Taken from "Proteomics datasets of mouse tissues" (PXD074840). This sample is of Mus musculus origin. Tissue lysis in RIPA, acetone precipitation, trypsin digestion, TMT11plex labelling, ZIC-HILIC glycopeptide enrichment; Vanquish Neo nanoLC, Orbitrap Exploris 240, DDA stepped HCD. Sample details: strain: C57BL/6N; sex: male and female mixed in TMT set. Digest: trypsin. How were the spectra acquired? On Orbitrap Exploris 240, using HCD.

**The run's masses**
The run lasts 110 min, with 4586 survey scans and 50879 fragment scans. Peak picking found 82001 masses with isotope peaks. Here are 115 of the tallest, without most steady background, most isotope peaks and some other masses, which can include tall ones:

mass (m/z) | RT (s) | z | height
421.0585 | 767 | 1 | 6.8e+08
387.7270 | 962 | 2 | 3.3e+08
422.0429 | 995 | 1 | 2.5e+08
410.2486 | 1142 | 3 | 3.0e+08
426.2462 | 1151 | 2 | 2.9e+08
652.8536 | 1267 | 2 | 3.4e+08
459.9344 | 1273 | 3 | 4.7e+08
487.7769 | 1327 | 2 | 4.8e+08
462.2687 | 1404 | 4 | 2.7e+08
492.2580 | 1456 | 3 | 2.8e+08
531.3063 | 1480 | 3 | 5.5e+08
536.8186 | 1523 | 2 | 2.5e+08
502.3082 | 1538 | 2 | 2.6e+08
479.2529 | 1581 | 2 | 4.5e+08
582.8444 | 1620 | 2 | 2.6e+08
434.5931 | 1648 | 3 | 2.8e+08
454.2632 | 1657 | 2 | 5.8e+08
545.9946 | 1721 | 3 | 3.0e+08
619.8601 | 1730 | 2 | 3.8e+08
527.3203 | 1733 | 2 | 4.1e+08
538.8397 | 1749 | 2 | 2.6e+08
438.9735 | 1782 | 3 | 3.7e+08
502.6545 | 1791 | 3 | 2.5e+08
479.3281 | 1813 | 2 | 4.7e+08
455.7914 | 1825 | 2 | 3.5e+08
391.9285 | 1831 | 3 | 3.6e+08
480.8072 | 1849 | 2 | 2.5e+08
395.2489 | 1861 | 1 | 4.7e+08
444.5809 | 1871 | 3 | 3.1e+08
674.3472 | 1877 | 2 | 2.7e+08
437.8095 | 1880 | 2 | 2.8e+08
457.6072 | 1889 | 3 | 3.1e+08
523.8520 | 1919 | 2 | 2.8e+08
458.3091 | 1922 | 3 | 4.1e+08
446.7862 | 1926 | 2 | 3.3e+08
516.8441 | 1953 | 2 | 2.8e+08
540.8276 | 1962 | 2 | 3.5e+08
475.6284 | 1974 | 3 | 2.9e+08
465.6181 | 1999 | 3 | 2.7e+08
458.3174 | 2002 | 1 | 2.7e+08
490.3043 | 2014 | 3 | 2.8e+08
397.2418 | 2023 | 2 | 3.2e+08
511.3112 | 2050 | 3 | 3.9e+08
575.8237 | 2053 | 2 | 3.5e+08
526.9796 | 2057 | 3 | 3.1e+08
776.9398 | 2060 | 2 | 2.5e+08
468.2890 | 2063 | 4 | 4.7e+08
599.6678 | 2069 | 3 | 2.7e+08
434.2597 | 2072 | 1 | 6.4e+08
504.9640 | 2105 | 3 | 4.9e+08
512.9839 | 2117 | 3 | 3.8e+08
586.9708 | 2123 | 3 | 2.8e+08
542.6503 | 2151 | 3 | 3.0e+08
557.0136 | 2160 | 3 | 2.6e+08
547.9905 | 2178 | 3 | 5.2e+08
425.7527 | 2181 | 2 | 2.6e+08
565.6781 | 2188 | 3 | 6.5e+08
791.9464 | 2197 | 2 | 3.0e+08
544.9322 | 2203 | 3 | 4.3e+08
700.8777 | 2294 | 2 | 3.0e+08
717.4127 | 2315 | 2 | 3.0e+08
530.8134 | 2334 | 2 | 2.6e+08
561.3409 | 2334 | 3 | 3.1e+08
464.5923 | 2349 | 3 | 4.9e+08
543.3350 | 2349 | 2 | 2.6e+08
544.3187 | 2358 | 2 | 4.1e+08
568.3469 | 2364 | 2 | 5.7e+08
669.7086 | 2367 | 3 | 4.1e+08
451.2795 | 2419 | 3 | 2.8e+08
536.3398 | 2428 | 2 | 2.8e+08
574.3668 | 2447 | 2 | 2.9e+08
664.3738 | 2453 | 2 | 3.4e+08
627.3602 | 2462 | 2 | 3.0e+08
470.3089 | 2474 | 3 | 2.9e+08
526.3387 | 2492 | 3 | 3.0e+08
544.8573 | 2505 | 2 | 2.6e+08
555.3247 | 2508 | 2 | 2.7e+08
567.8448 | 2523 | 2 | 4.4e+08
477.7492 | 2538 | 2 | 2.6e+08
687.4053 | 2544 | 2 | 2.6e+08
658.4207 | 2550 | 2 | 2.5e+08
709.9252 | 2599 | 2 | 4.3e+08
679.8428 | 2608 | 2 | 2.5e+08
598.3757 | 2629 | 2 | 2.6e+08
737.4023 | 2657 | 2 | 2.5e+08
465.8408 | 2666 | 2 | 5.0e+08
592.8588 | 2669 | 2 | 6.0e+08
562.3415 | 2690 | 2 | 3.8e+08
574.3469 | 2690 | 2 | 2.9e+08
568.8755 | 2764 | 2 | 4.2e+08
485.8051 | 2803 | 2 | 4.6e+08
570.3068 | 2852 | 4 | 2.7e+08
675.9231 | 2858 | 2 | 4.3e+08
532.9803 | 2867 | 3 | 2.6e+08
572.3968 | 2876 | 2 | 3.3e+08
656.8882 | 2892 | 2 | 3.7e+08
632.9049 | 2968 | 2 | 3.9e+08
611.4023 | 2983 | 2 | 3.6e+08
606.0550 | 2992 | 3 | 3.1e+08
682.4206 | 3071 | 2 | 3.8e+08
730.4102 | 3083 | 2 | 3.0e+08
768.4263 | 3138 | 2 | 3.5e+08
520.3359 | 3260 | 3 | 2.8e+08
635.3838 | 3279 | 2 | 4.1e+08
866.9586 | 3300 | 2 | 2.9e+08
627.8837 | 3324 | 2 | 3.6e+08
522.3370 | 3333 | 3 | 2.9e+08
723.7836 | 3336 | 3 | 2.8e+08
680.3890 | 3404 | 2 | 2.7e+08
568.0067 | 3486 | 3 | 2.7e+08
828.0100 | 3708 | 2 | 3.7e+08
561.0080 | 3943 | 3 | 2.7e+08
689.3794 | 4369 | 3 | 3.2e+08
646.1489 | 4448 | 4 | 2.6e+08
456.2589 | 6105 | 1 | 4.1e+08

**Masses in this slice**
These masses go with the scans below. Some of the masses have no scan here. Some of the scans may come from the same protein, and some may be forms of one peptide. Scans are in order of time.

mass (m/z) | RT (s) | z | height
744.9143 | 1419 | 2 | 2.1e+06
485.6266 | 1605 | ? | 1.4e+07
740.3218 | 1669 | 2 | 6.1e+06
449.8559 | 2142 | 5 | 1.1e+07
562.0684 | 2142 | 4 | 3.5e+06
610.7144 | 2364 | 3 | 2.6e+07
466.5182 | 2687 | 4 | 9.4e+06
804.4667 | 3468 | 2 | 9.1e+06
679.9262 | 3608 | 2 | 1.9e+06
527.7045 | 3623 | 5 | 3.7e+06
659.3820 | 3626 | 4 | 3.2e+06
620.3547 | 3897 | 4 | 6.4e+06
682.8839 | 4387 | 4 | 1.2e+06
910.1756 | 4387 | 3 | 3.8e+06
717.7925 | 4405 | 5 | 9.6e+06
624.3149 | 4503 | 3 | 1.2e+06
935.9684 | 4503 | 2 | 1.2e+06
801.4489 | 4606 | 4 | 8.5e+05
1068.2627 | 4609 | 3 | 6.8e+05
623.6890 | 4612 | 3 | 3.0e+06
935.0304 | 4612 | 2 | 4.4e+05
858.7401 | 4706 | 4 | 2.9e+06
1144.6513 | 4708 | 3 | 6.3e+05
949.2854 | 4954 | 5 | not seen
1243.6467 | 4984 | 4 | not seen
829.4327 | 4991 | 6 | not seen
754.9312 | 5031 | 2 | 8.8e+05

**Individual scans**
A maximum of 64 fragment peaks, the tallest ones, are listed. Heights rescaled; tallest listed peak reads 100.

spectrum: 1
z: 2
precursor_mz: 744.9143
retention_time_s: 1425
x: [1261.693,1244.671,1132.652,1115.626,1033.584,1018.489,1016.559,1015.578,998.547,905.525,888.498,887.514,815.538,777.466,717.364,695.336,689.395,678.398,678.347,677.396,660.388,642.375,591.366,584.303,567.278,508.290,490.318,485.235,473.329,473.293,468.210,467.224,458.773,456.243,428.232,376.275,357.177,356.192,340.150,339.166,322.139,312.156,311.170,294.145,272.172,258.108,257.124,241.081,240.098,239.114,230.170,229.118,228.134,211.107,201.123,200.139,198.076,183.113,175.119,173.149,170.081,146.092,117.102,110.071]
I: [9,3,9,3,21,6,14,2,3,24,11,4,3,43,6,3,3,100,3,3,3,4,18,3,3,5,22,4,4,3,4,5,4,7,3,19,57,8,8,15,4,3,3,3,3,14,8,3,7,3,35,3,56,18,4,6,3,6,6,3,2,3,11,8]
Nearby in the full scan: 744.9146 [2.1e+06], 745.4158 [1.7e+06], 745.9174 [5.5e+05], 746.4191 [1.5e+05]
Peptide call: VQEVQQVSTNK(tmt)
Confidence in the match: high
Peak labels: 678.398 = y4; 357.177 = b3; 228.134 = b2; 777.466 = y5; 230.170 = tag ion; 905.525 = y6; 490.318 = y2; 1033.584 = y7; 376.275 = y1; 591.366 = y3; 211.107 = b2-NH3; 339.166 = b3-H2O; 1016.559 = y7-NH3; 258.108 = internal-QE; 888.498 = y6-NH3; 1132.652 = y8; 1261.693 = y9; 257.124 = internal-QQ; 340.150 = b3-NH3; 356.192 = internal-VQQ; 240.098 = internal-QE-H2O; 456.243 = b4; 200.139 = a2; 508.290 = y7-H2O^2+; 485.235 = internal-QEVQ; 887.514 = y6-H2O; 201.123 = internal-EV-CO; 229.118 = internal-EV; 584.303 = b5; 473.293 = y2-NH3; 567.278 = b5-NH3; 660.388 = y4-H2O; 1244.671 = y9-NH3; 1115.626 = y8-NH3; 695.336 = b6-NH3; 1015.578 = y7-H2O

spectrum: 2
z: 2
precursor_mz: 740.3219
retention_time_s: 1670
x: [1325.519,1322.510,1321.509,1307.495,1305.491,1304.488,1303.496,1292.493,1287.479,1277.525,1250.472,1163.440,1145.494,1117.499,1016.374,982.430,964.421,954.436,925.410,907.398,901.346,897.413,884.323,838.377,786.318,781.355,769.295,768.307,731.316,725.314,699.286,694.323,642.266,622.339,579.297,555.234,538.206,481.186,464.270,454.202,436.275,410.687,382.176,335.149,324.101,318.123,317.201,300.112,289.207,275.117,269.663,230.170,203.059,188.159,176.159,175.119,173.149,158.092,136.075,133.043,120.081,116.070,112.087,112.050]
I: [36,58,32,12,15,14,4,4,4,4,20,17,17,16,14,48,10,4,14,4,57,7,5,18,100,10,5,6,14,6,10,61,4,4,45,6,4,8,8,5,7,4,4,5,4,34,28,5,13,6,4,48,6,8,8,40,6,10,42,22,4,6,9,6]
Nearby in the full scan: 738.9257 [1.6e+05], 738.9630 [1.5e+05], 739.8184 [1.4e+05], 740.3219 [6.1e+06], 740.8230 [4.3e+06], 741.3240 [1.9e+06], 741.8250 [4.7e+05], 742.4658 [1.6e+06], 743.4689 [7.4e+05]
Peptide call: (tmt)-SFDDSGSGYC(cam)R
Confidence in the match: high
Peak labels: 786.318 = y7; 694.323 = b4; 901.346 = y8; 230.170 = tag ion; 982.430 = b8; 579.297 = b3; 136.075 = imm(Y); 175.119 = y1; 318.123 = y2-NH3; 317.201 = b1; 133.043 = imm(C(cam)); 838.377 = b6; 1163.440 = y10; 1145.494 = b9; 1117.499 = a9; 925.410 = b7; 1016.374 = y9; 731.316 = precursor-H2O^2+; 289.207 = a1; 158.092 = y1-NH3; 781.355 = b5; 699.286 = y6; 964.421 = b8-H2O; 112.087 = imm(R-NH3); 464.270 = b2; 481.186 = y3-NH3; 436.275 = a2; 897.413 = a7; 768.307 = y7-H2O; 555.234 = y4; 335.149 = y2; 884.323 = y8-NH3; 769.295 = y7-NH3; 538.206 = y4-NH3; 954.436 = a8; 907.398 = b7-H2O; 642.266 = y5; 120.081 = imm(F); 324.101 = internal-YC(cam)

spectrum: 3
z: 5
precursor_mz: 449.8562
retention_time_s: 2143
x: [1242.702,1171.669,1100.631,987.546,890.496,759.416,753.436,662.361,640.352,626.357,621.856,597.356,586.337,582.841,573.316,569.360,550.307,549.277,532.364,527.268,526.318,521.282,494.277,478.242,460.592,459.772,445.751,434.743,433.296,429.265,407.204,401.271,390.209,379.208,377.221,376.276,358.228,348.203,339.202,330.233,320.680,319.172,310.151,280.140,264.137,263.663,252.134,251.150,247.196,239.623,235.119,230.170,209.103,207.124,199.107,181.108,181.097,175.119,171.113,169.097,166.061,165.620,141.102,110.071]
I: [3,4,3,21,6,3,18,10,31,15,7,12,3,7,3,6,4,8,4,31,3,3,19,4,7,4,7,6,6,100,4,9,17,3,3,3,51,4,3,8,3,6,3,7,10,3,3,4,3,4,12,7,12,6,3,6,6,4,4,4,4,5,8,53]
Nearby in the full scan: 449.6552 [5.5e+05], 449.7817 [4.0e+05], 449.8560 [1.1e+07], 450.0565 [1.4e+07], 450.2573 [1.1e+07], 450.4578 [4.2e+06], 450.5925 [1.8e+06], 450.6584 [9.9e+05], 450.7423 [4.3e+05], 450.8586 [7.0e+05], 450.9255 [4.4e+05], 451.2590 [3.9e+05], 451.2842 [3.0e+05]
Peptide call: (tmt)-QAPAPTAHAALPHLLHASGR
Confidence in the match: high
Peak labels: 429.265 = b2; 110.071 = imm(H); 358.228 = b1; 527.268 = y5; 640.352 = y6; 987.546 = y9; 494.277 = y9^2+; 753.436 = y7; 390.209 = y4; 209.103 = internal-AH; 235.119 = internal-PH; 597.356 = b4; 264.137 = y5^2+; 401.271 = a2; 330.233 = a1; 141.102 = internal-AP-CO; 549.277 = internal-PTAHAA; 445.751 = y8^2+; 460.592 = y13^3+; 230.170 = tag ion; 621.856 = y12^2+; 280.140 = internal-AHA; 181.108 = internal-AH-CO; 890.496 = y8; 207.124 = internal-PH-CO; 181.097 = internal-PT-H2O; 319.172 = y3; 569.360 = a4; 1171.669 = y11; 550.307 = y16^3+; 251.150 = internal-HL; 478.242 = internal-PTAHA; 407.204 = internal-PTAH; 171.113 = internal-PT-CO; 348.203 = internal-LPH; 169.097 = internal-AP; 175.119 = y1; 586.337 = y11^2+; 573.316 = b10^2+; 199.107 = internal-PT; 1242.702 = y12; 377.221 = y7^2+; 1100.631 = y10; 526.318 = b3; 310.151 = internal-TAH; 320.680 = y6^2+

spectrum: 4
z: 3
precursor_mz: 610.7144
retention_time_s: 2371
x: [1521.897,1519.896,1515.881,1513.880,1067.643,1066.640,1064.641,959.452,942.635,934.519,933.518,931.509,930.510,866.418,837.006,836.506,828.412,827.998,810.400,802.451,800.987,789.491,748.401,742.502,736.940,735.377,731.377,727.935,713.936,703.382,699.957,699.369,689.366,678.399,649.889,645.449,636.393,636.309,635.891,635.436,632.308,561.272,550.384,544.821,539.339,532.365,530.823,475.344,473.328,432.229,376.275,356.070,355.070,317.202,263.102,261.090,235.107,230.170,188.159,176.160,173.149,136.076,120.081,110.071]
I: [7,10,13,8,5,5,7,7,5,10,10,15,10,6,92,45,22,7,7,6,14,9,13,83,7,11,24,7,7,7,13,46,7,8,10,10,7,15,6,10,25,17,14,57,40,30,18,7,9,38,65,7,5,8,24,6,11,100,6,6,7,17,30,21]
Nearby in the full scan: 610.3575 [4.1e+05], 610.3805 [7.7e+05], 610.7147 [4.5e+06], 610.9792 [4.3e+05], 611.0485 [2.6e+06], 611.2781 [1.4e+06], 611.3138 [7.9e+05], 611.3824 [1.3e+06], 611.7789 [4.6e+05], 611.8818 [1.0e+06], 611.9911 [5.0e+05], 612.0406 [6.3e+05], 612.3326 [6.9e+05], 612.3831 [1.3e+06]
Peptide call: (tmt)-SDEAVK(tmt)PLGVK(tmt)
Confidence in the match: high
Peak labels: 230.170 = tag ion; 742.502 = y5; 376.275 = y1; 544.821 = b6^2+; 432.229 = b2; 532.365 = y3; 632.308 = b4; 731.377 = b5; 561.272 = b3; 550.384 = y6^2+; 699.957 = y9^2+; 645.449 = y4; 649.889 = b8^2+; 635.436 = y8^2+; 678.399 = b9^2+; 317.202 = b1; 703.382 = a5; 475.344 = y2; 727.935 = b10^2+

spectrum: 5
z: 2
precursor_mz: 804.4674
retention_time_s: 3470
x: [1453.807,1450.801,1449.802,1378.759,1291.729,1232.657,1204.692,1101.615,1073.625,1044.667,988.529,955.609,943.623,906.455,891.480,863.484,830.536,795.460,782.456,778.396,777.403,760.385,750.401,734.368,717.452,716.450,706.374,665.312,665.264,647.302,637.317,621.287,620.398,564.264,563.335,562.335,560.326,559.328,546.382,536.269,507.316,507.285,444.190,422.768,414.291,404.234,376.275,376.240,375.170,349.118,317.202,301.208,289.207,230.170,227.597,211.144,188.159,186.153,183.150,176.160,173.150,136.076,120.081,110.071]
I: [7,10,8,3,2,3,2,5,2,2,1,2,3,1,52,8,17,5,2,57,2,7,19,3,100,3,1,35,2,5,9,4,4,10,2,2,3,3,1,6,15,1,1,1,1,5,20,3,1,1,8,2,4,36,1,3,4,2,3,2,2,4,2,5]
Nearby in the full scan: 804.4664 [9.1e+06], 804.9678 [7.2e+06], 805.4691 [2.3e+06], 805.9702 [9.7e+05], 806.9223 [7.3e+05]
Peptide call: (tmt)-SSC(cam)TIIPLMK(tmt)
Confidence in the match: high
Peak labels: 717.452 = y4; 778.396 = b5; 891.480 = b6; 230.170 = tag ion; 665.312 = b4; 376.275 = y1; 750.401 = a5; 830.536 = y5; 507.316 = y2; 564.264 = b3; 637.317 = a4; 317.202 = b1; 863.484 = a6; 760.385 = b5-H2O; 536.269 = a3; 404.234 = b2; 1101.615 = b8; 647.302 = b4-H2O; 795.460 = precursor-H2O^2+; 289.207 = a1; 620.398 = y3; 943.623 = y6; 211.144 = internal-IP; 1232.657 = b9; 183.150 = internal-IP-CO; 376.240 = a2; 1291.729 = y9; 1044.667 = y7; 1204.692 = y8; 1073.625 = a8; 349.118 = internal-SC(cam)T; 988.529 = b7; 375.170 = internal-C(cam)TI

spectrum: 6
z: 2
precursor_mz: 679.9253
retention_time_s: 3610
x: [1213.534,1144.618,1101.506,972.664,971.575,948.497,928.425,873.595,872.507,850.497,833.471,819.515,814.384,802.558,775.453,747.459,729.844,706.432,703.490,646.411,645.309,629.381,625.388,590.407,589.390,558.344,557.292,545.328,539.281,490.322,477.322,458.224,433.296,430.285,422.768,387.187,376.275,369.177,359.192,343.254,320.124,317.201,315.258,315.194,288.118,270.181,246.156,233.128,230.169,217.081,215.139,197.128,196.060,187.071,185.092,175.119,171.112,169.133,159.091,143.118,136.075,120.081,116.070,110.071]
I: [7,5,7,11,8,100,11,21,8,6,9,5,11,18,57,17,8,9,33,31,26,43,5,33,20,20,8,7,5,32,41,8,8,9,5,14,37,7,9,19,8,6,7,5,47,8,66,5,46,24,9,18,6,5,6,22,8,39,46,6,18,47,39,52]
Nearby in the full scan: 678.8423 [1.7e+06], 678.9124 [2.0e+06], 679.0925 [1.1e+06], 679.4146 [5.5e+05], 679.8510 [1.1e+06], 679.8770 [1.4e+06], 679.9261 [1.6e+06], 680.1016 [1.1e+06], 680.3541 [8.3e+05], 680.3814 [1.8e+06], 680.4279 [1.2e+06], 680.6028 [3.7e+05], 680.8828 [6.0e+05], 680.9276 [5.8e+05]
Peptide call: SEAVVAVLLTK(tmt)
Confidence in the match: high
Peak labels: 288.118 = b3; 230.169 = tag ion; 477.322 = y2; 376.275 = y1; 590.407 = y3; 703.490 = y4; 217.081 = b2; 873.595 = y6; 802.558 = y5; 387.187 = b4; 972.664 = y7; 359.192 = a4; 557.292 = b6; 270.181 = internal-AVV; 369.177 = b4-H2O; 539.281 = b6-H2O

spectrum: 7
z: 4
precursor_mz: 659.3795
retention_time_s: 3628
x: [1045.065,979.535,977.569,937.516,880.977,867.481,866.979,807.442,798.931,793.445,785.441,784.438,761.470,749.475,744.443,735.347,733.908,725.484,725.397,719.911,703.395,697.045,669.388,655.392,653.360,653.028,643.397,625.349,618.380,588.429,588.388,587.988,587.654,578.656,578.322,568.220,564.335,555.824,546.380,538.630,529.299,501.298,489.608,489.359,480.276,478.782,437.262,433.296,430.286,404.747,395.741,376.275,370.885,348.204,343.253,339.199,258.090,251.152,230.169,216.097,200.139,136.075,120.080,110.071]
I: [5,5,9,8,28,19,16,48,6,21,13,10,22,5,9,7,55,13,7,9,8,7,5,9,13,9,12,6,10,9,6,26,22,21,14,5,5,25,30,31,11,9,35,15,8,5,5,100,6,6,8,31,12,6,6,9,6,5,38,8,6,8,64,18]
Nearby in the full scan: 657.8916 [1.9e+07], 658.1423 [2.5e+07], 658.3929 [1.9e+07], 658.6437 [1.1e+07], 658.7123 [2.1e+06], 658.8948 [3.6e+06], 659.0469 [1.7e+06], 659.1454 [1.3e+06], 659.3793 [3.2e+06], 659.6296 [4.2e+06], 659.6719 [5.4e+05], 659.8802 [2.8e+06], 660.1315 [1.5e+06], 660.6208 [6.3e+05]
Peptide call: (tmt)-RDHK(tmt)DNLEFFLTNLGK(tmt)
Confidence in the match: high
Peak labels: 433.296 = y2; 120.080 = imm(F); 733.908 = b8^2+; 807.442 = b9^2+; 230.169 = tag ion; 489.608 = b8^3+; 538.630 = b9^3+; 376.275 = y1; 546.380 = y3; 880.977 = b10^2+; 587.988 = b10^3+ iso1; 555.824 = b5^2+; 761.470 = y5; 587.654 = b10^3+; 110.071 = imm(H); 643.397 = y4-NH3; 370.885 = b5^3+; 744.443 = y5-NH3; 501.298 = b2; 216.097 = internal-TN; 937.516 = b11^2+; 725.397 = b8-NH3^2+; 697.045 = b13^3+; 625.349 = b11^3+; 798.931 = b9-NH3^2+; 251.152 = b2^2+; 979.535 = b12-NH3^2+; 1045.065 = b13^2+; 669.388 = b7^2+

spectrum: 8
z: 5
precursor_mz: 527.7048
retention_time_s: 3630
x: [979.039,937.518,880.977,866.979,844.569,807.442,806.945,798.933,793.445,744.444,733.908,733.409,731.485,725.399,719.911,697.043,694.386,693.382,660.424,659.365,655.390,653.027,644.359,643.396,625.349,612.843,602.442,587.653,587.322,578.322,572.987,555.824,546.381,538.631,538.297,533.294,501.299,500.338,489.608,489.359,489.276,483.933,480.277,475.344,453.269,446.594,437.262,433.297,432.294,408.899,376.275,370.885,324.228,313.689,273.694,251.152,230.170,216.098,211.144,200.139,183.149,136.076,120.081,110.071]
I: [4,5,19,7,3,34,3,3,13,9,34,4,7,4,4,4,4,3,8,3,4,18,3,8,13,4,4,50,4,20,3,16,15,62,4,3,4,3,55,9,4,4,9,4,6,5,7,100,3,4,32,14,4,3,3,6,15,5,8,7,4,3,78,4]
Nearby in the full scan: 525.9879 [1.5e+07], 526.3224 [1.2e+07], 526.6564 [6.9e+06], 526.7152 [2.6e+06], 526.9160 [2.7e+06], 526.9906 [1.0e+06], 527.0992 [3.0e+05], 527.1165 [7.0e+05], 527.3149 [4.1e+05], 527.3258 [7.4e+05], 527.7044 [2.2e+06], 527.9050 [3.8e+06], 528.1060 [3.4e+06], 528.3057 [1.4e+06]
The same neutral mass as scan 7, in a different charge state and at about the same time. Shared peaks include that scan's b10^2+, b10^3+, b11^2+, b11^3+, b13^3+, y1, y2 and y3.
Peptide call: (tmt)-RDHK(tmt)DNLEFFLTNLGK(tmt)
Confidence in the match: high
Peak labels: 433.297 = y2; 120.081 = imm(F); 538.631 = b9^3+; 489.608 = b8^3+; 587.653 = b10^3+; 733.908 = b8^2+; 807.442 = b9^2+; 376.275 = y1; 880.977 = b10^2+; 555.824 = b5^2+; 546.381 = y3; 230.170 = tag ion; 370.885 = b5^3+; 625.349 = b11^3+; 744.444 = y5-NH3; 643.396 = y4-NH3; 660.424 = y4; 251.152 = b2^2+; 216.098 = internal-TN; 937.518 = b11^2+; 446.594 = b7^3+; 408.899 = b6^3+; 697.043 = b13^3+; 725.399 = b8-NH3^2+; 110.071 = imm(H); 612.843 = b6^2+; 501.299 = b2; 979.039 = b12-H2O^2+; 798.933 = b9-NH3^2+; 273.694 = y3^2+

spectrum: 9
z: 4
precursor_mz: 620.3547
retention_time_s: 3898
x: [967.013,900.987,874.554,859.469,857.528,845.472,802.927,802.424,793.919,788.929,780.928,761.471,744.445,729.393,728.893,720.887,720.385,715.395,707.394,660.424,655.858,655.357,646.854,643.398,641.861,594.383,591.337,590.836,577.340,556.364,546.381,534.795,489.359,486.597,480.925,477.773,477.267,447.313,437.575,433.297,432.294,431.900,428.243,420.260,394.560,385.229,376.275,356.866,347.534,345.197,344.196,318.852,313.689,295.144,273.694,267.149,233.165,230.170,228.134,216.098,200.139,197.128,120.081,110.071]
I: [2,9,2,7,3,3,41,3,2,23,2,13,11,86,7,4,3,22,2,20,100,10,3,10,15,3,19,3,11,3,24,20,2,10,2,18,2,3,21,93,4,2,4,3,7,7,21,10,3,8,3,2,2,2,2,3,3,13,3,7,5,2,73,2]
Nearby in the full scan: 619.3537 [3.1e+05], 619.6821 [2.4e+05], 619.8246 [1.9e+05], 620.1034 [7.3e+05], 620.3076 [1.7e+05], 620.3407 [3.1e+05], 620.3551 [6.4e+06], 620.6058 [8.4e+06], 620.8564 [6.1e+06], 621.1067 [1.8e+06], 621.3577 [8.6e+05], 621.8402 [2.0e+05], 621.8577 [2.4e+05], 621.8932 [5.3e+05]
Against scan 8, the neutral mass is about 156.10 Da lighter. Shared peaks include that scan's y1, y2, y3, y3^2+ and y4. Shifted by that mass, divided by the ion's charge: that scan's b2 to 345.197 (b1 here), b5^2+ to 477.773 (b4^2+ here), b5^3+ to 318.852 (b4^3+ here), b6^2+ to 534.795 (b5^2+ here), b6^3+ to 356.866 (b5^3+ here).
Peptide call: (tmt)-DHK(tmt)DNLEFFLTNLGK(tmt)
Confidence in the match: high
Peak labels: 655.858 = b7^2+; 433.297 = y2; 729.393 = b8^2+; 120.081 = imm(F); 802.927 = b9^2+; 546.381 = y3; 437.575 = b7^3+; 376.275 = y1; 534.795 = b5^2+; 660.424 = y4; 591.337 = b6^2+; 477.773 = b4^2+; 761.471 = y5; 230.170 = tag ion; 744.445 = y5-NH3; 356.866 = b5^3+; 486.597 = b8^3+; 643.398 = y4-NH3; 900.987 = b11-H2O^2+; 345.197 = b1; 394.560 = b6^3+; 859.469 = b10^2+; 216.098 = internal-TN; 200.139 = internal-NL-CO; 720.887 = b8-H2O^2+ iso1; 646.854 = b7-H2O^2+; 857.528 = y6-NH3; 420.260 = b3^2+; 720.385 = b8-H2O^2+; 267.149 = internal-FF-CO; 228.134 = internal-NL; 967.013 = b12^2+; 273.694 = y3^2+; 793.919 = b9-H2O^2+; 874.554 = y6; 295.144 = internal-FF; 318.852 = b4^3+; 110.071 = imm(H)

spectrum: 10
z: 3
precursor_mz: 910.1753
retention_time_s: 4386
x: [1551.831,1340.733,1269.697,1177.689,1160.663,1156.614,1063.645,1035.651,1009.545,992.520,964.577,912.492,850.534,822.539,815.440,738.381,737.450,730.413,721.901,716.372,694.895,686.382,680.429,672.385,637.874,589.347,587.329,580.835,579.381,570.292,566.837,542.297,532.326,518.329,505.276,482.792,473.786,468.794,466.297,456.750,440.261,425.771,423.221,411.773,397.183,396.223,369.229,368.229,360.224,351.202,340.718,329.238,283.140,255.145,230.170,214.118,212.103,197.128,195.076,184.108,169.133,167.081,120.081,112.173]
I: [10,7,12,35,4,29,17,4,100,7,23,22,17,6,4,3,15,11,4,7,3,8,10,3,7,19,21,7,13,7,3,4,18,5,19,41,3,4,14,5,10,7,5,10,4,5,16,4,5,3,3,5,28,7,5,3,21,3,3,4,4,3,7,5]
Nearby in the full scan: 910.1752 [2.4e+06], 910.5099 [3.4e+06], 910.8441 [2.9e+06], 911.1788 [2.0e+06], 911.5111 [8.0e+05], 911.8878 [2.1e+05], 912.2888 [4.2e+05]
Peptide call: (tmt)-VHLTGINVNPNALFPPVEFPAPR
Confidence in the match: high
Peak labels: 1009.545 = y9; 482.792 = b7^2+; 1177.689 = b9; 1156.614 = y10; 283.140 = internal-PNA; 964.577 = b7; 912.492 = y8; 212.103 = internal-NP; 587.329 = y5; 589.347 = b9^2+; 505.276 = y9^2+; 532.326 = b8^2+; 1063.645 = b8; 850.534 = b6; 369.229 = b5^2+; 737.450 = b5; 466.297 = b2; 579.381 = b3; 1269.697 = y11; 730.413 = b12^2+; 440.261 = y4; 1551.831 = y14; 680.429 = b4; 686.382 = b11-NH3^2+; 255.145 = y2-NH3; 992.520 = y9-NH3; 570.292 = y10-NH3^2+; 637.874 = b10^2+; 716.372 = y6; 425.771 = b6^2+; 120.081 = imm(F); 580.835 = b9-NH3^2+; 1340.733 = y12; 822.539 = a6; 423.221 = internal-PPVE; 329.238 = b1; 360.224 = b5-H2O^2+; 396.223 = internal-PNAL; 230.170 = tag ion; 456.750 = y8^2+; 815.440 = y7; 721.901 = b12-NH3^2+; 397.183 = internal-NPNA; 169.133 = internal-PV-CO; 1160.663 = b9-NH3; 184.108 = internal-NP-CO; 1035.651 = a8; 340.718 = b4^2+; 694.895 = b11^2+; 473.786 = b7-H2O^2+; 197.128 = internal-PV; 214.118 = internal-NV

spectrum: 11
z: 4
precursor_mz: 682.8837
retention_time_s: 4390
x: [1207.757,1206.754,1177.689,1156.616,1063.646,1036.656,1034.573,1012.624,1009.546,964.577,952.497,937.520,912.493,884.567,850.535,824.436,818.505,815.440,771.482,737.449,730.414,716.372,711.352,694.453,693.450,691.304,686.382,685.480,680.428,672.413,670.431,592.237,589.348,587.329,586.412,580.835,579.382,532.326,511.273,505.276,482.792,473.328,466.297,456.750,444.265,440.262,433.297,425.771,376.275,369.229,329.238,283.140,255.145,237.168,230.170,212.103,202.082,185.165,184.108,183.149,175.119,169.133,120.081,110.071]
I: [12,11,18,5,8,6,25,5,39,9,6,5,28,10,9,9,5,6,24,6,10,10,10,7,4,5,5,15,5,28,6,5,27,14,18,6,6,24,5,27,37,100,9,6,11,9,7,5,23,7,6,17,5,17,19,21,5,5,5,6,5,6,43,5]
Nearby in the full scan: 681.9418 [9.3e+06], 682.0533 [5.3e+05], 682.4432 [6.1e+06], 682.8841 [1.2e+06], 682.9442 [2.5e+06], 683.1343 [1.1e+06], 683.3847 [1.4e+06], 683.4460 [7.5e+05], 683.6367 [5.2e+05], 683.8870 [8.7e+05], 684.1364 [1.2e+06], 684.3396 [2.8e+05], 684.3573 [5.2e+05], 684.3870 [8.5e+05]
Same neutral mass as scan 10, in a different charge state and at about the same time. Recurring here: that scan's y5, y6, y7, y8, y8^2+, y9, y9^2+ and y10.
Peptide call: (tmt)-VHLTGINVNPNALFPPVEFPAPR
Confidence in the match: high
Peak labels: 120.081 = imm(F); 1009.546 = y9; 482.792 = b7^2+; 912.493 = y8; 505.276 = y9^2+; 589.348 = b9^2+; 532.326 = b8^2+; 212.103 = internal-NP; 230.170 = tag ion; 1177.689 = b9; 283.140 = internal-PNA; 587.329 = y5; 716.372 = y6; 730.414 = b12^2+; 440.262 = y4; 964.577 = b7; 850.535 = b6; 824.436 = y15-H2O^2+; 466.297 = b2; 1063.646 = b8; 369.229 = b5^2+; 815.440 = y7; 579.382 = b3; 456.750 = y8^2+; 329.238 = b1; 737.449 = b5; 580.835 = b9-NH3^2+; 1156.616 = y10; 425.771 = b6^2+; 255.145 = y2-NH3; 686.382 = b11-NH3^2+; 110.071 = imm(H); 680.428 = b4; 175.119 = y1; 184.108 = internal-NP-CO
Probably mixed in: (tmt)-TLIDVLQPLIAEHQAR [z=3] - 511.273 = y4; 672.413 = b4; 711.352 = y6; 771.482 = b5; 884.567 = b6; 937.520 = y8; 1012.624 = b7; 1034.573 = y9

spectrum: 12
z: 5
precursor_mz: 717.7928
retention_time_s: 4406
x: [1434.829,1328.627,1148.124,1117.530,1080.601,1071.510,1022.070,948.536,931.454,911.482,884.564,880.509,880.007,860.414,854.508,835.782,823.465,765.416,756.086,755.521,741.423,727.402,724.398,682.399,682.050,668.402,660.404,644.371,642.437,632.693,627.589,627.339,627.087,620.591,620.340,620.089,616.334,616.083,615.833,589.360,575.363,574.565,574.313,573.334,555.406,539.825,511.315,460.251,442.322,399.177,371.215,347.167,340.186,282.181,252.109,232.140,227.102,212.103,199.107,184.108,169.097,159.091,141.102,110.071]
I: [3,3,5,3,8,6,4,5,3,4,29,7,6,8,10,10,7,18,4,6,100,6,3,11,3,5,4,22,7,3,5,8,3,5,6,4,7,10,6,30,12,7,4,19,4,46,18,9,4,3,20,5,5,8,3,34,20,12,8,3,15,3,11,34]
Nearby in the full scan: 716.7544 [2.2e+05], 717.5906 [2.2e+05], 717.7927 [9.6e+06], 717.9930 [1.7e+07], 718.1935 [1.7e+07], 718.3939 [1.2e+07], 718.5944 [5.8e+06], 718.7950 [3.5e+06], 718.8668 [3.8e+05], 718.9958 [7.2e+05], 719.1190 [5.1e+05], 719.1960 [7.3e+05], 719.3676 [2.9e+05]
Peptide call: (tmt)-VLLSLEHGVWAPNLHFHNPNPEIPALLDGR
Confidence in the match: high
Peak labels: 741.423 = y7; 539.825 = b8^2+; 110.071 = imm(H); 232.140 = y2; 589.360 = b9^2+; 884.564 = b6; 644.371 = y6; 227.102 = internal-PE; 371.215 = y7^2+; 573.334 = y5; 765.416 = b18^3+; 511.315 = b7^2+; 169.097 = internal-AP; 212.103 = internal-PN; 682.399 = b10^2+; 141.102 = internal-AP-CO; 835.782 = b20^3+; 854.508 = y8; 460.251 = y4; 199.107 = internal-PE-CO; 627.339 = y6-NH3; 1080.601 = y10; 282.181 = internal-IPA; 823.465 = b13^2+; 642.437 = b4; 880.509 = b14^2+ iso1; 727.402 = b17^3+; 755.521 = b5; 880.007 = b14^2+; 347.167 = y3; 340.186 = internal-PEI; 948.536 = b15^2+; 555.406 = b3; 1022.070 = b16^2+; 442.322 = b2; 252.109 = internal-HN; 159.091 = imm(W); 724.398 = y7-NH3; 1434.829 = b11; 632.693 = b15^3+; 184.108 = internal-PN-CO; 399.177 = internal-FHN

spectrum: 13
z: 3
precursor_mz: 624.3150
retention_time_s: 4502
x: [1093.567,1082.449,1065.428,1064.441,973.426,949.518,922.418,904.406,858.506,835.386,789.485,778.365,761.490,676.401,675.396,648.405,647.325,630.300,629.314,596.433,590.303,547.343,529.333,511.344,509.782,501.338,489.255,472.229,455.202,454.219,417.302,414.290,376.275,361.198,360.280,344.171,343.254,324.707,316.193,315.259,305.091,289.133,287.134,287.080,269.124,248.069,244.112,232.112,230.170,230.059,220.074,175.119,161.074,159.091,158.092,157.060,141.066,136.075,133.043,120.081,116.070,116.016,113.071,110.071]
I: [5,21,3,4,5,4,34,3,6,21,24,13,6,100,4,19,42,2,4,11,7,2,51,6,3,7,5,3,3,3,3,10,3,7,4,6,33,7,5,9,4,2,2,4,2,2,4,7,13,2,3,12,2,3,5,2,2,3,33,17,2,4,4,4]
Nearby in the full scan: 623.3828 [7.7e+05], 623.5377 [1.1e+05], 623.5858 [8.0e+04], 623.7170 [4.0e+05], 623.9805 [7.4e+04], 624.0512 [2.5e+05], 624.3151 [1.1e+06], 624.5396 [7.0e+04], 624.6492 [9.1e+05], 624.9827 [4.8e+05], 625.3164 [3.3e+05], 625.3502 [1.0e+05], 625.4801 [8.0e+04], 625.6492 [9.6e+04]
Peptide call: (tmt)-LWFIC(cam)SGMGTQWR
Confidence in the match: high
Peak labels: 676.401 = b3; 529.333 = b2; 647.325 = y5; 922.418 = y8; 343.254 = b1; 133.043 = imm(C(cam)); 789.485 = b4; 835.386 = y7; 1082.449 = y9; 648.405 = a3; 120.081 = imm(F); 230.170 = tag ion; 778.365 = y6; 175.119 = y1; 315.259 = a1; 501.338 = a2; 590.303 = y4; 361.198 = y2; 344.171 = y2-NH3; 761.490 = a4; 158.092 = y1-NH3; 1093.567 = b7; 489.255 = y3; 949.518 = b5; 305.091 = internal-C(cam)SG; 287.080 = internal-C(cam)SG-H2O; 1064.441 = y9-H2O; 629.314 = y5-H2O; 159.091 = imm(W); 220.074 = internal-C(cam)S-CO; 904.406 = y8-H2O; 1065.428 = y9-NH3; 472.229 = y3-NH3; 269.124 = internal-GTQ-H2O; 630.300 = y5-NH3; 248.069 = internal-C(cam)S; 230.059 = internal-C(cam)S-H2O; 287.134 = internal-GTQ

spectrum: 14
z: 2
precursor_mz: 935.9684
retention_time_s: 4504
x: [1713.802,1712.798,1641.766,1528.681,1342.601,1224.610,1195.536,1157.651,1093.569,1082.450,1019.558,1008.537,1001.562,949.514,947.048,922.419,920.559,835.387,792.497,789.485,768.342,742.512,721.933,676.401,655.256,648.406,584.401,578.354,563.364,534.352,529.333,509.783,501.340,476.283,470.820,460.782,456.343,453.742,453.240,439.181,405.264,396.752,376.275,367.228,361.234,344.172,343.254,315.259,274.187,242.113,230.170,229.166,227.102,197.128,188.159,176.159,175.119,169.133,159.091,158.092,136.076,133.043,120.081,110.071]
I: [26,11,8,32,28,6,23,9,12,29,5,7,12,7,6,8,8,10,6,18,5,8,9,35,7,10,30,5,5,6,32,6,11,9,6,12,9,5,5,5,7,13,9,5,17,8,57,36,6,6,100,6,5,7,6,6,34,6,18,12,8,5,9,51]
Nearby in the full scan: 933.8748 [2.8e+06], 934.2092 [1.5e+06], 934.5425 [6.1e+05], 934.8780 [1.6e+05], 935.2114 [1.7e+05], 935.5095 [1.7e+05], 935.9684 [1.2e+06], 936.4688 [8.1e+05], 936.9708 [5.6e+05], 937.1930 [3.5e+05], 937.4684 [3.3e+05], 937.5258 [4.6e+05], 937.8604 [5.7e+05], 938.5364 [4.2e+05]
Same neutral mass as scan 13, in a different charge state and at about the same time. Recurring here: scan 13's b3, b4, b5, b7, y1, y7, y8 and y9.
Peptide call: (tmt)-LWFIC(cam)SGMGTQWR
Confidence in the match: high
Peak labels: 230.170 = tag ion; 343.254 = b1; 315.259 = a1; 676.401 = b3; 175.119 = y1; 1528.681 = y12; 529.333 = b2; 1082.450 = y9; 1342.601 = y11; 1195.536 = y10; 159.091 = imm(W); 789.485 = b4; 1093.569 = b7; 158.092 = y1-NH3; 501.340 = a2; 835.387 = y7; 648.406 = a3; 120.081 = imm(F); 344.172 = y2-NH3; 922.419 = y8; 949.514 = b5; 1224.610 = b8; 133.043 = imm(C(cam))

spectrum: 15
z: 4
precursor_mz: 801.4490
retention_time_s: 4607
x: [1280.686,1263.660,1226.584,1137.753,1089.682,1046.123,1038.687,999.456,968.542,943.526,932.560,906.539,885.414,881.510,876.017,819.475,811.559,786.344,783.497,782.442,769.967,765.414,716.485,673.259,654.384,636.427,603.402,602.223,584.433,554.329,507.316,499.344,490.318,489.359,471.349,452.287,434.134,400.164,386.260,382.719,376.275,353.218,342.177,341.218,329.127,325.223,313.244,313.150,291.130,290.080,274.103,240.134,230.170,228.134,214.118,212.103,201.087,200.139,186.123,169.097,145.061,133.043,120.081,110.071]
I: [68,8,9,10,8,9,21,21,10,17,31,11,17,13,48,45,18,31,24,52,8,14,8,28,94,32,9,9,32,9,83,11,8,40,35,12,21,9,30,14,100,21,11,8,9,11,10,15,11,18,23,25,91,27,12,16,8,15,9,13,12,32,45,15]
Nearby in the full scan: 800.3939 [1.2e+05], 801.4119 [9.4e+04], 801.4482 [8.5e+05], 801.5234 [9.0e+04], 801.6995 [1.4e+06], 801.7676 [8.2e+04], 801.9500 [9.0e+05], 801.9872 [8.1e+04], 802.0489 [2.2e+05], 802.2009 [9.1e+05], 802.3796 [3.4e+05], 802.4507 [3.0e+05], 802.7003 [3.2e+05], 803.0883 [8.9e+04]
Peptide call: SGEC(cam)PAALVGGINLLLK(tmt)PNTSVQFMK(tmt)
Confidence in the match: high
Peak labels: 376.275 = y1; 654.384 = y3; 230.170 = tag ion; 507.316 = y2; 1280.686 = y9; 782.442 = y4; 876.017 = y11^2+; 120.081 = imm(F); 819.475 = y10^2+; 471.349 = internal-LK(tmt); 133.043 = imm(C(cam)); 584.433 = internal-LLK(tmt); 932.560 = y12^2+; 786.344 = b8; 673.259 = b7; 228.134 = internal-IN; 240.134 = internal-PAA; 274.103 = b3; 999.456 = b11; 353.218 = internal-PAAL; 434.134 = b4; 290.080 = internal-EC(cam); 885.414 = b9; 212.103 = internal-PN; 313.150 = internal-PNT; 200.139 = internal-IN-CO; 765.414 = y4-NH3; 881.510 = y5; 169.097 = internal-PA; 214.118 = internal-VGG; 452.287 = internal-PAALV; 145.061 = b2; 342.177 = internal-GGIN; 968.542 = y6; 400.164 = internal-C(cam)PAA; 329.127 = internal-C(cam)PA; 602.223 = b6; 1226.584 = b13; 1046.123 = y14^2+; 1263.660 = y9-NH3; 341.218 = internal-INL

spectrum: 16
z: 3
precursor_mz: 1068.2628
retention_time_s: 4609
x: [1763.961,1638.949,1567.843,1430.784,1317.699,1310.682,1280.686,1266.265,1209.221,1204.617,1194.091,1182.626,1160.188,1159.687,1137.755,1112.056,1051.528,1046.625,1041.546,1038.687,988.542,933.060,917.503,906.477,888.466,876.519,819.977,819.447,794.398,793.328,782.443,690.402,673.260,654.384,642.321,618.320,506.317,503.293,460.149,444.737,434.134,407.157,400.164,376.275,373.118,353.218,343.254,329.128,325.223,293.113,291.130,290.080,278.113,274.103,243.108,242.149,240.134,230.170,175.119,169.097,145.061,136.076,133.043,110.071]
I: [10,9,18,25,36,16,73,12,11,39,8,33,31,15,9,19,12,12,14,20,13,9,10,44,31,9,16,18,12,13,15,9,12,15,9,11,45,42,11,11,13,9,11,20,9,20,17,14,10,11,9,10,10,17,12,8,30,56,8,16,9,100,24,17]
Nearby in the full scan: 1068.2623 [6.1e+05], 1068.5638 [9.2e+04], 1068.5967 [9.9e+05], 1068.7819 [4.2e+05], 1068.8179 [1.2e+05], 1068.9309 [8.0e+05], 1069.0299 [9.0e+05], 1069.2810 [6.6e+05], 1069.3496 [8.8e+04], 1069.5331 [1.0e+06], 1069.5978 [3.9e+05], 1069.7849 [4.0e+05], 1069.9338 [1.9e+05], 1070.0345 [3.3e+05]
The same neutral mass as scan 15, in a different charge state and at about the same time. Recurring here: scan 15's b2, b3, b4, b7, y1, y3, y4 and y9.
Peptide call: SGEC(cam)PAALVGGINLLLK(tmt)PNTSVQFMK(tmt)
Confidence in the match: fairly high
Peak labels: 1280.686 = y9; 230.170 = tag ion; 1160.188 = y17^2+ iso1; 133.043 = imm(C(cam)); 376.275 = y1; 274.103 = b3; 654.384 = y3; 782.443 = y4; 1159.687 = y17^2+; 434.134 = b4; 673.260 = b7; 1209.221 = y18^2+; 145.061 = b2

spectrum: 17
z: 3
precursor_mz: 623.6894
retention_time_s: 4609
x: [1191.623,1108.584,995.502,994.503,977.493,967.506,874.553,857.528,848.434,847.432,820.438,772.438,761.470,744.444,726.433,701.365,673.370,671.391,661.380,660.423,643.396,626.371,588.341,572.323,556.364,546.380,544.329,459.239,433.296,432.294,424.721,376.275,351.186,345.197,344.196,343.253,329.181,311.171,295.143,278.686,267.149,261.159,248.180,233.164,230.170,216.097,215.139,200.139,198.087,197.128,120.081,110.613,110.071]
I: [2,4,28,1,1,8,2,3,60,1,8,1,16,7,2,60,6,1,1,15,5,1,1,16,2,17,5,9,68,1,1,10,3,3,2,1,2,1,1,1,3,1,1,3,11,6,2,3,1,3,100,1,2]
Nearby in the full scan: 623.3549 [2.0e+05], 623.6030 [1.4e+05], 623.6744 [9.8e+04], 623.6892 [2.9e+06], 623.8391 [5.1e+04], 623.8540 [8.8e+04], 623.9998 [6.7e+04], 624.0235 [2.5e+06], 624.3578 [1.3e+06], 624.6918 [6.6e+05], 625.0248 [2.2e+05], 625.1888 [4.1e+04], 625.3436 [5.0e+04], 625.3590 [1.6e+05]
Relative to scan 9, this peptide measures about 609.34 Da lighter. Recurring here: that scan's b1, y1, y2, y3, y4, y5 and y6.
Peptide call: (tmt)-DNLEFFLTNLGK(tmt)
Confidence in the match: high
Peak labels: 120.081 = imm(F); 433.296 = y2; 701.365 = b4; 848.434 = b5; 995.502 = b6; 546.380 = y3; 572.323 = b3; 761.470 = y5; 660.423 = y4; 230.170 = tag ion; 376.275 = y1; 459.239 = b2; 967.506 = a6; 820.438 = a5; 744.444 = y5-NH3; 216.097 = internal-TN; 673.370 = a4; 643.396 = y4-NH3; 544.329 = a3; 1108.584 = b7; 233.164 = internal-FL-CO; 345.197 = b1; 857.528 = y6-NH3; 267.149 = internal-FF-CO; 197.128 = internal-LT-H2O; 329.181 = internal-LTN; 874.553 = y6; 215.139 = internal-LT; 1191.623 = b8-H2O; 311.171 = internal-LTN-H2O; 295.143 = internal-FF; 977.493 = b6-H2O; 198.087 = internal-TN-H2O; 261.159 = internal-FL

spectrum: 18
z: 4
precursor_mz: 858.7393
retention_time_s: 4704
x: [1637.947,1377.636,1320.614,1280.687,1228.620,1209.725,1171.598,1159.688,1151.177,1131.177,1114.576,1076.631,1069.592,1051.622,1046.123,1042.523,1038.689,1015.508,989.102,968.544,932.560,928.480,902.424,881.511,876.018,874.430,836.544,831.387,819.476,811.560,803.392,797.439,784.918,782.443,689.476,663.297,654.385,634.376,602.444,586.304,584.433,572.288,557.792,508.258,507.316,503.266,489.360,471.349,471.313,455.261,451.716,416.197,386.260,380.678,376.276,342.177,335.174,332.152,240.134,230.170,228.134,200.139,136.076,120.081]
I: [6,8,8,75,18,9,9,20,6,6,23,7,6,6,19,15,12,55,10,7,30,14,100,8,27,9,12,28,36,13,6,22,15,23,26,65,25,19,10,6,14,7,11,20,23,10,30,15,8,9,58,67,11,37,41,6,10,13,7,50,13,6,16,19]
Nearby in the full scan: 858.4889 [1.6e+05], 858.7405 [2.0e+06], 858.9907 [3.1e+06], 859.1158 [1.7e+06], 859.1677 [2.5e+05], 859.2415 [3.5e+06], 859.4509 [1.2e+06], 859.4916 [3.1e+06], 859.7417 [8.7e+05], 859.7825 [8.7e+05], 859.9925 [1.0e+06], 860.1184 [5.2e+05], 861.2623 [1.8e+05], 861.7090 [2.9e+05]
Compared with scan 15, this peptide measures about 229.16 Da heavier. The peaks in common include scan 15's y4, y5, y6, y9, y10^2+, y11^2+, y12^2+ and y14^2+. Moved by the same mass: scan 15's b3 to 503.266, b4 to 663.297, b6 to 831.387, b7 to 902.424, b8 to 1015.508.
Peptide call: (tmt)-SGEC(cam)PAALVGGINLLLK(tmt)PNTSVQFMK(tmt)
Confidence in the match: high
Peak labels: 902.424 = b7; 1280.687 = y9; 663.297 = b4; 1015.508 = b8; 230.170 = tag ion; 376.276 = y1; 819.476 = y10^2+; 932.560 = y12^2+; 831.387 = b6; 876.018 = y11^2+; 654.385 = y3; 507.316 = y2; 782.443 = y4; 1114.576 = b9; 1159.688 = y17^2+; 120.081 = imm(F); 1046.123 = y14^2+; 1228.620 = b11; 471.349 = internal-LK(tmt); 584.433 = internal-LLK(tmt); 228.134 = internal-IN; 503.266 = b3; 989.102 = y13^2+; 874.430 = a7; 1171.598 = b10; 881.511 = y5; 968.544 = y6; 240.134 = internal-PAA; 1076.631 = b17^2+; 1131.177 = y16^2+; 200.139 = internal-IN-CO; 342.177 = internal-GGIN; 1637.947 = y10; 1069.592 = y7; 1151.177 = y17-NH3^2+; 803.392 = a6
Probably mixed in: (tmt)-AGIYYMNYDGFNTFSILK(tmt) [z=3] - 471.313 = b3; 489.360 = y2; 602.444 = y3; 634.376 = b4; 689.476 = y4; 797.439 = b5; 836.544 = y5; 928.480 = b6; 1042.523 = b7; 1320.614 = b9; 1377.636 = b10

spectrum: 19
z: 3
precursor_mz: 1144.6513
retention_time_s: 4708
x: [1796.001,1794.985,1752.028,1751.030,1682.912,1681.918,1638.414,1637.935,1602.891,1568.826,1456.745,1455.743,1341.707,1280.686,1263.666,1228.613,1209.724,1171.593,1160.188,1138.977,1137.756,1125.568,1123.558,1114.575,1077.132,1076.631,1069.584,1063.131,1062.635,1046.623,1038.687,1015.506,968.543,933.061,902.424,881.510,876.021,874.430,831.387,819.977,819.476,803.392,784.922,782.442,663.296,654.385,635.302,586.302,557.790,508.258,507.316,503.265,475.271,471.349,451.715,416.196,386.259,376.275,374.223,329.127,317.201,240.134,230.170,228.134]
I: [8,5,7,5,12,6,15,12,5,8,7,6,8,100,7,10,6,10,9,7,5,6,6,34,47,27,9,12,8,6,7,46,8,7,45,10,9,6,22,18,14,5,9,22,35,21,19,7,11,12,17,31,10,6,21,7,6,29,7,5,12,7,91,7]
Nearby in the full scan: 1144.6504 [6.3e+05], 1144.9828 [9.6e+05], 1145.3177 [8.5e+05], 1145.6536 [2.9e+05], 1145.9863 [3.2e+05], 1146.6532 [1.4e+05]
Same neutral mass as scan 18, at another charge and at about the same time. Shared peaks include scan 18's y4, y5, y6, y7, y9, y10, y10^2+ and y11^2+.
Peptide call: (tmt)-SGEC(cam)PAALVGGINLLLK(tmt)PNTSVQFMK(tmt)
Confidence in the match: high
Peak labels: 1280.686 = y9; 230.170 = tag ion; 1077.132 = b17^2+ iso1; 1015.506 = b8; 902.424 = b7; 663.296 = b4; 1114.575 = b9; 503.265 = b3; 376.275 = y1; 1076.631 = b17^2+; 831.387 = b6; 782.442 = y4; 654.385 = y3; 635.302 = a4; 819.977 = y10^2+ iso1; 507.316 = y2; 819.476 = y10^2+; 1637.935 = y10; 317.201 = b1; 881.510 = y5; 475.271 = a3; 1171.593 = b10; 1228.613 = b11; 876.021 = y11^2+; 1069.584 = y7; 968.543 = y6; 1796.001 = b16 iso1; 1341.707 = b12; 1568.826 = b14; 1456.745 = b13 iso1; 374.223 = b2; 1138.977 = precursor-NH3^3+; 1752.028 = y11 iso1; 1263.666 = y9-NH3; 228.134 = internal-IN; 240.134 = internal-PAA; 874.430 = a7; 1455.743 = b13; 471.349 = internal-LK(tmt); 1681.918 = b15; 1751.030 = y11; 803.392 = a6; 329.127 = internal-C(cam)PA; 1794.985 = b16

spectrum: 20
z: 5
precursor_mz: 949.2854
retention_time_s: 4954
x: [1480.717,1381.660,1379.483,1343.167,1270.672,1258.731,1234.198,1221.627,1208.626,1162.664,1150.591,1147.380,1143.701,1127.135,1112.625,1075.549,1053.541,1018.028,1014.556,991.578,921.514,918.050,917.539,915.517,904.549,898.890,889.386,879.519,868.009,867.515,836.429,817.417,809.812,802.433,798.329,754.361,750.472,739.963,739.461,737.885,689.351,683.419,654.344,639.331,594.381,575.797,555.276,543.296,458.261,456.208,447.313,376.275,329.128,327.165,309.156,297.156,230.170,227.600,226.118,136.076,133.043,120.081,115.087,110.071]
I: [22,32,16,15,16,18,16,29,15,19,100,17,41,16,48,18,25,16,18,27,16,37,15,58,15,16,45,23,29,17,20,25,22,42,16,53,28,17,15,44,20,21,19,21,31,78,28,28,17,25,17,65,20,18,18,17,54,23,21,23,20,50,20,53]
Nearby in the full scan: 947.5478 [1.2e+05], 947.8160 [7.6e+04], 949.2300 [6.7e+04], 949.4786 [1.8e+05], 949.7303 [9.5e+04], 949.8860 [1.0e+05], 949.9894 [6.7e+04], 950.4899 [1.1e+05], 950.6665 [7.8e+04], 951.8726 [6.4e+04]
Peptide call: C(cam)PAGVVPAC(cam)HNSEDTVTISGPQAAVNEFVEQLK(tmt)QEGVFAK(tmt)
Confidence in the match: fairly high
Peak labels: 376.275 = y1; 230.170 = tag ion; 110.071 = imm(H); 120.081 = imm(F); 1112.625 = y15^2+; 889.386 = b17-H2O^2+; 594.381 = y3; 868.009 = y11^2+; 750.472 = y5; 879.519 = y6; 226.118 = internal-PAG; 133.043 = a1; 329.128 = b3; 739.963 = y9^2+ iso1; 447.313 = y2; 297.156 = internal-PQA; 798.329 = b15^2+; 739.461 = y9^2+; 917.539 = y12^2+

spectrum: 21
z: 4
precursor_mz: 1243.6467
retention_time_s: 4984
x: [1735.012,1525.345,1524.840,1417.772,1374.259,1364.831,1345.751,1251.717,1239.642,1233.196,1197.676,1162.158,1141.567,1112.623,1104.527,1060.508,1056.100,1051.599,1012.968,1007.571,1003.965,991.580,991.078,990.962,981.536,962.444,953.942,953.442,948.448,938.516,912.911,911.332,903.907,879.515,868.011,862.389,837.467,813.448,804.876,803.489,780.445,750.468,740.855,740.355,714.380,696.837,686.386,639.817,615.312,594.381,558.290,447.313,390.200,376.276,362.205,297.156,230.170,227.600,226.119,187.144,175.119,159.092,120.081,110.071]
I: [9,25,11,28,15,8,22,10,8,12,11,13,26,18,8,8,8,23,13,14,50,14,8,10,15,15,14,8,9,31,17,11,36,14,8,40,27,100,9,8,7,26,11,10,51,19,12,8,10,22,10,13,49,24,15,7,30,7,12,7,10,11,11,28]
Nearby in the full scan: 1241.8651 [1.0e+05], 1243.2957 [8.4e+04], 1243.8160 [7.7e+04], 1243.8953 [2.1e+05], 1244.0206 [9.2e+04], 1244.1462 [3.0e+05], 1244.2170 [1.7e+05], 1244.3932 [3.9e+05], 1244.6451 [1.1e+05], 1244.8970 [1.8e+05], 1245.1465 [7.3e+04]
Compared with scan 20, this peptide measures about 229.17 Da heavier. Shared peaks include scan 20's y1, y2, y3, y5, y6, y11^2+ and y15^2+. Moved by the same mass, divided by the ion's charge: that scan's b3 to 558.290, b15^2+ to 912.911.
Peptide call: (tmt)-C(cam)PAGVVPAC(cam)HNSEDTVTISGPQAAVNEFVEQLK(tmt)QEGVFAK(tmt)
Confidence in the match: high
Peak labels: 813.448 = b6; 714.380 = b5; 1003.965 = b17-H2O^2+; 390.200 = b1; 862.389 = b14^2+; 903.907 = b15-H2O^2+; 230.170 = tag ion; 1417.772 = y22^2+; 110.071 = imm(H); 1141.567 = b9; 750.468 = y5; 1525.345 = y24^2+ iso1; 376.276 = y1; 1345.751 = y20^2+; 594.381 = y3; 696.837 = b11^2+; 1112.623 = y15^2+; 912.911 = b15^2+; 1374.259 = y21^2+; 962.444 = b16^2+; 362.205 = a1; 981.536 = b8; 953.942 = b16-NH3^2+; 879.515 = y6; 991.580 = y13^2+ iso1; 1007.571 = y7; 1162.158 = y16^2+; 447.313 = y2; 1012.968 = b17^2+; 1233.196 = y18^2+; 686.386 = a5; 226.119 = internal-PQ; 120.081 = imm(F); 1197.676 = y17^2+; 1524.840 = y24^2+; 740.855 = b12^2+ iso1; 558.290 = b3; 615.312 = b4; 740.355 = b12^2+; 1735.012 = y11; 804.876 = b13^2+; 1060.508 = b18-H2O^2+; 639.817 = b10^2+; 1364.831 = y8; 991.078 = y13^2+; 868.011 = y11^2+; 953.442 = b16-H2O^2+; 803.489 = y10^2+; 297.156 = internal-PQA

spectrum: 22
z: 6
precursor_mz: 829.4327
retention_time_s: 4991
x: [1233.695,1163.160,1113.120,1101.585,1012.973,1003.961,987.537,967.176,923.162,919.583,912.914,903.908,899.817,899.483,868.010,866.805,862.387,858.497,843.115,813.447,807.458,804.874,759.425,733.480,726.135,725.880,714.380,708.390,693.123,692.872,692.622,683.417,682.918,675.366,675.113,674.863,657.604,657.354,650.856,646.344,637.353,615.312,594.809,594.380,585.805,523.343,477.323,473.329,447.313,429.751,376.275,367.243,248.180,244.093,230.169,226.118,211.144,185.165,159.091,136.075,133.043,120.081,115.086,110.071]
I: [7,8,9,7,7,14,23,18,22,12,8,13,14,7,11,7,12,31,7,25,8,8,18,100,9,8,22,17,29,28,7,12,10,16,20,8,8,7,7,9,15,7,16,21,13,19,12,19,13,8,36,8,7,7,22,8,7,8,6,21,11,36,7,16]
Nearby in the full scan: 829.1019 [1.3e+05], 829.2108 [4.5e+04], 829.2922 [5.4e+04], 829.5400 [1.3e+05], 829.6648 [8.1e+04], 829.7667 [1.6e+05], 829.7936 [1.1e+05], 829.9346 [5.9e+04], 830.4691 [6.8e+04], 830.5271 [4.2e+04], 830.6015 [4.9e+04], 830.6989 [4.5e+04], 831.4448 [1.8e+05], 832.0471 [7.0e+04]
Same neutral mass as scan 21, at another charge and at about the same time. Shared peaks include that scan's b13^2+, b14^2+, b15^2+, b17^2+, y1, y2, y3 and y11^2+.
Peptide call: (tmt)-C(cam)PAGVVPAC(cam)HNSEDTVTISGPQAAVNEFVEQLK(tmt)QEGVFAK(tmt)
Confidence in the match: fairly high
Peak labels: 120.081 = imm(F); 376.275 = y1; 813.447 = b6; 714.380 = b5; 230.169 = tag ion; 594.380 = y3; 110.071 = imm(H); 1003.961 = b17-H2O^2+; 447.313 = y2; 903.908 = b15-H2O^2+; 862.387 = b14^2+; 683.417 = y8^2+ iso1; 868.010 = y11^2+; 133.043 = imm(C(cam)); 682.918 = y8^2+; 226.118 = internal-PAG; 804.874 = b13^2+; 912.914 = b15^2+; 615.312 = b4; 1012.973 = b17^2+

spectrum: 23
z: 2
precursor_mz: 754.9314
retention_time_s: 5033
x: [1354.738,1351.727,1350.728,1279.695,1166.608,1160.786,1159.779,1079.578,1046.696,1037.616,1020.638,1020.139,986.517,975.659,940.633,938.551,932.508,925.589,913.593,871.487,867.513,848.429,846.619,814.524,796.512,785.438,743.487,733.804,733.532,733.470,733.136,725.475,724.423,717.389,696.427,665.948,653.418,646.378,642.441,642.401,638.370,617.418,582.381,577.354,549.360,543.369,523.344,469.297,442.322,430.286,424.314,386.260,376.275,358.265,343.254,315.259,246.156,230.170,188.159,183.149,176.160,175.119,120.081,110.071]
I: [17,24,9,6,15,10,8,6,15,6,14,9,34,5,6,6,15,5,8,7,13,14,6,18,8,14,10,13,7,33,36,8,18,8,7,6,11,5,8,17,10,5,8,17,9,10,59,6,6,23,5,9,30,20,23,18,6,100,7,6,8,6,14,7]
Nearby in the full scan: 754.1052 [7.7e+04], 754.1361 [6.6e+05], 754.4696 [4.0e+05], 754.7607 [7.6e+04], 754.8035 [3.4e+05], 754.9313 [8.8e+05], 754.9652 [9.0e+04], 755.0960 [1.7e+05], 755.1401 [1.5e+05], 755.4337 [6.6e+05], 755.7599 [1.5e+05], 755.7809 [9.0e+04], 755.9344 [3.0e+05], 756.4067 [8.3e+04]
Peptide call: (tmt)-LSFFFDFK(tmt)
Confidence in the match: high
Peak labels: 230.170 = tag ion; 523.344 = y2; 986.517 = b6; 376.275 = y1; 343.254 = b1; 430.286 = b2; 358.265 = y1-H2O; 315.259 = a1; 724.423 = b4; 577.354 = b3; 1166.608 = y7; 932.508 = y5; 120.081 = imm(F); 785.438 = y4; 638.370 = y3; 549.360 = a3; 871.487 = b5; 696.427 = a4; 1079.578 = y6

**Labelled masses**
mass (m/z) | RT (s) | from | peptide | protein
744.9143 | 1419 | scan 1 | VQEVQQVSTNK(tmt) | Fasn
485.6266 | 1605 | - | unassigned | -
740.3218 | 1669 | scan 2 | (tmt)-SFDDSGSGYC(cam)R | Fasn
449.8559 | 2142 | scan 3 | (tmt)-QAPAPTAHAALPHLLHASGR | Fasn
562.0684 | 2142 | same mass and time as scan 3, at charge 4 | (tmt)-QAPAPTAHAALPHLLHASGR | Fasn
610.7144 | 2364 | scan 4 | (tmt)-SDEAVK(tmt)PLGVK(tmt) | Fasn
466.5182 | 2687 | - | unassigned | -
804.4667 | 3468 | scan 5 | (tmt)-SSC(cam)TIIPLMK(tmt) | Fasn
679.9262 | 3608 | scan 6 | SEAVVAVLLTK(tmt) | Fasn
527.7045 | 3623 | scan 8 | (tmt)-RDHK(tmt)DNLEFFLTNLGK(tmt) | Fasn
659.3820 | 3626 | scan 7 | (tmt)-RDHK(tmt)DNLEFFLTNLGK(tmt) | Fasn
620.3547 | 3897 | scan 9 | (tmt)-DHK(tmt)DNLEFFLTNLGK(tmt) | Fasn
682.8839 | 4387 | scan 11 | (tmt)-VHLTGINVNPNALFPPVEFPAPR | Fasn
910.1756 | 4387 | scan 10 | (tmt)-VHLTGINVNPNALFPPVEFPAPR | Fasn
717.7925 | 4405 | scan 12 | (tmt)-VLLSLEHGVWAPNLHFHNPNPEIPALLDGR | Fasn
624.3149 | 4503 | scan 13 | (tmt)-LWFIC(cam)SGMGTQWR | Fasn
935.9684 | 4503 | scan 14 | (tmt)-LWFIC(cam)SGMGTQWR | Fasn
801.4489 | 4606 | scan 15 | SGEC(cam)PAALVGGINLLLK(tmt)PNTSVQFMK(tmt) | Fasn
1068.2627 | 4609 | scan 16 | SGEC(cam)PAALVGGINLLLK(tmt)PNTSVQFMK(tmt) | Fasn
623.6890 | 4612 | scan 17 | (tmt)-DNLEFFLTNLGK(tmt) | Fasn
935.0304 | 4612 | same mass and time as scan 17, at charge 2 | (tmt)-DNLEFFLTNLGK(tmt) | Fasn
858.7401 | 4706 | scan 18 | (tmt)-SGEC(cam)PAALVGGINLLLK(tmt)PNTSVQFMK(tmt) | Fasn
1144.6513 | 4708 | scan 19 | (tmt)-SGEC(cam)PAALVGGINLLLK(tmt)PNTSVQFMK(tmt) | Fasn
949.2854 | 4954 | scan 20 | C(cam)PAGVVPAC(cam)HNSEDTVTISGPQAAVNEFVEQLK(tmt)QEGVFAK(tmt) | Fasn
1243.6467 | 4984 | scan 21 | (tmt)-C(cam)PAGVVPAC(cam)HNSEDTVTISGPQAAVNEFVEQLK(tmt)QEGVFAK(tmt) | Fasn
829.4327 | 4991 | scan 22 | (tmt)-C(cam)PAGVVPAC(cam)HNSEDTVTISGPQAAVNEFVEQLK(tmt)QEGVFAK(tmt) | Fasn
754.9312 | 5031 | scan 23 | (tmt)-LSFFFDFK(tmt) | Fasn

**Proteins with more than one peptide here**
- Scans 1, 2, 3, 4, 5, 6, 7, 8, 9, 10, 11, 12, 13, 14, 15, 16, 17, 18, 19, 20, 21, 22 and 23: 15 peptides of Fatty acid synthase (Fasn, P19096). These scans cover residues 144-151, 177-202, 214-235, 344-373, 410-429, 479-489, 492-504, 523-533, 634-673 and 777-825 of its 2504 residues.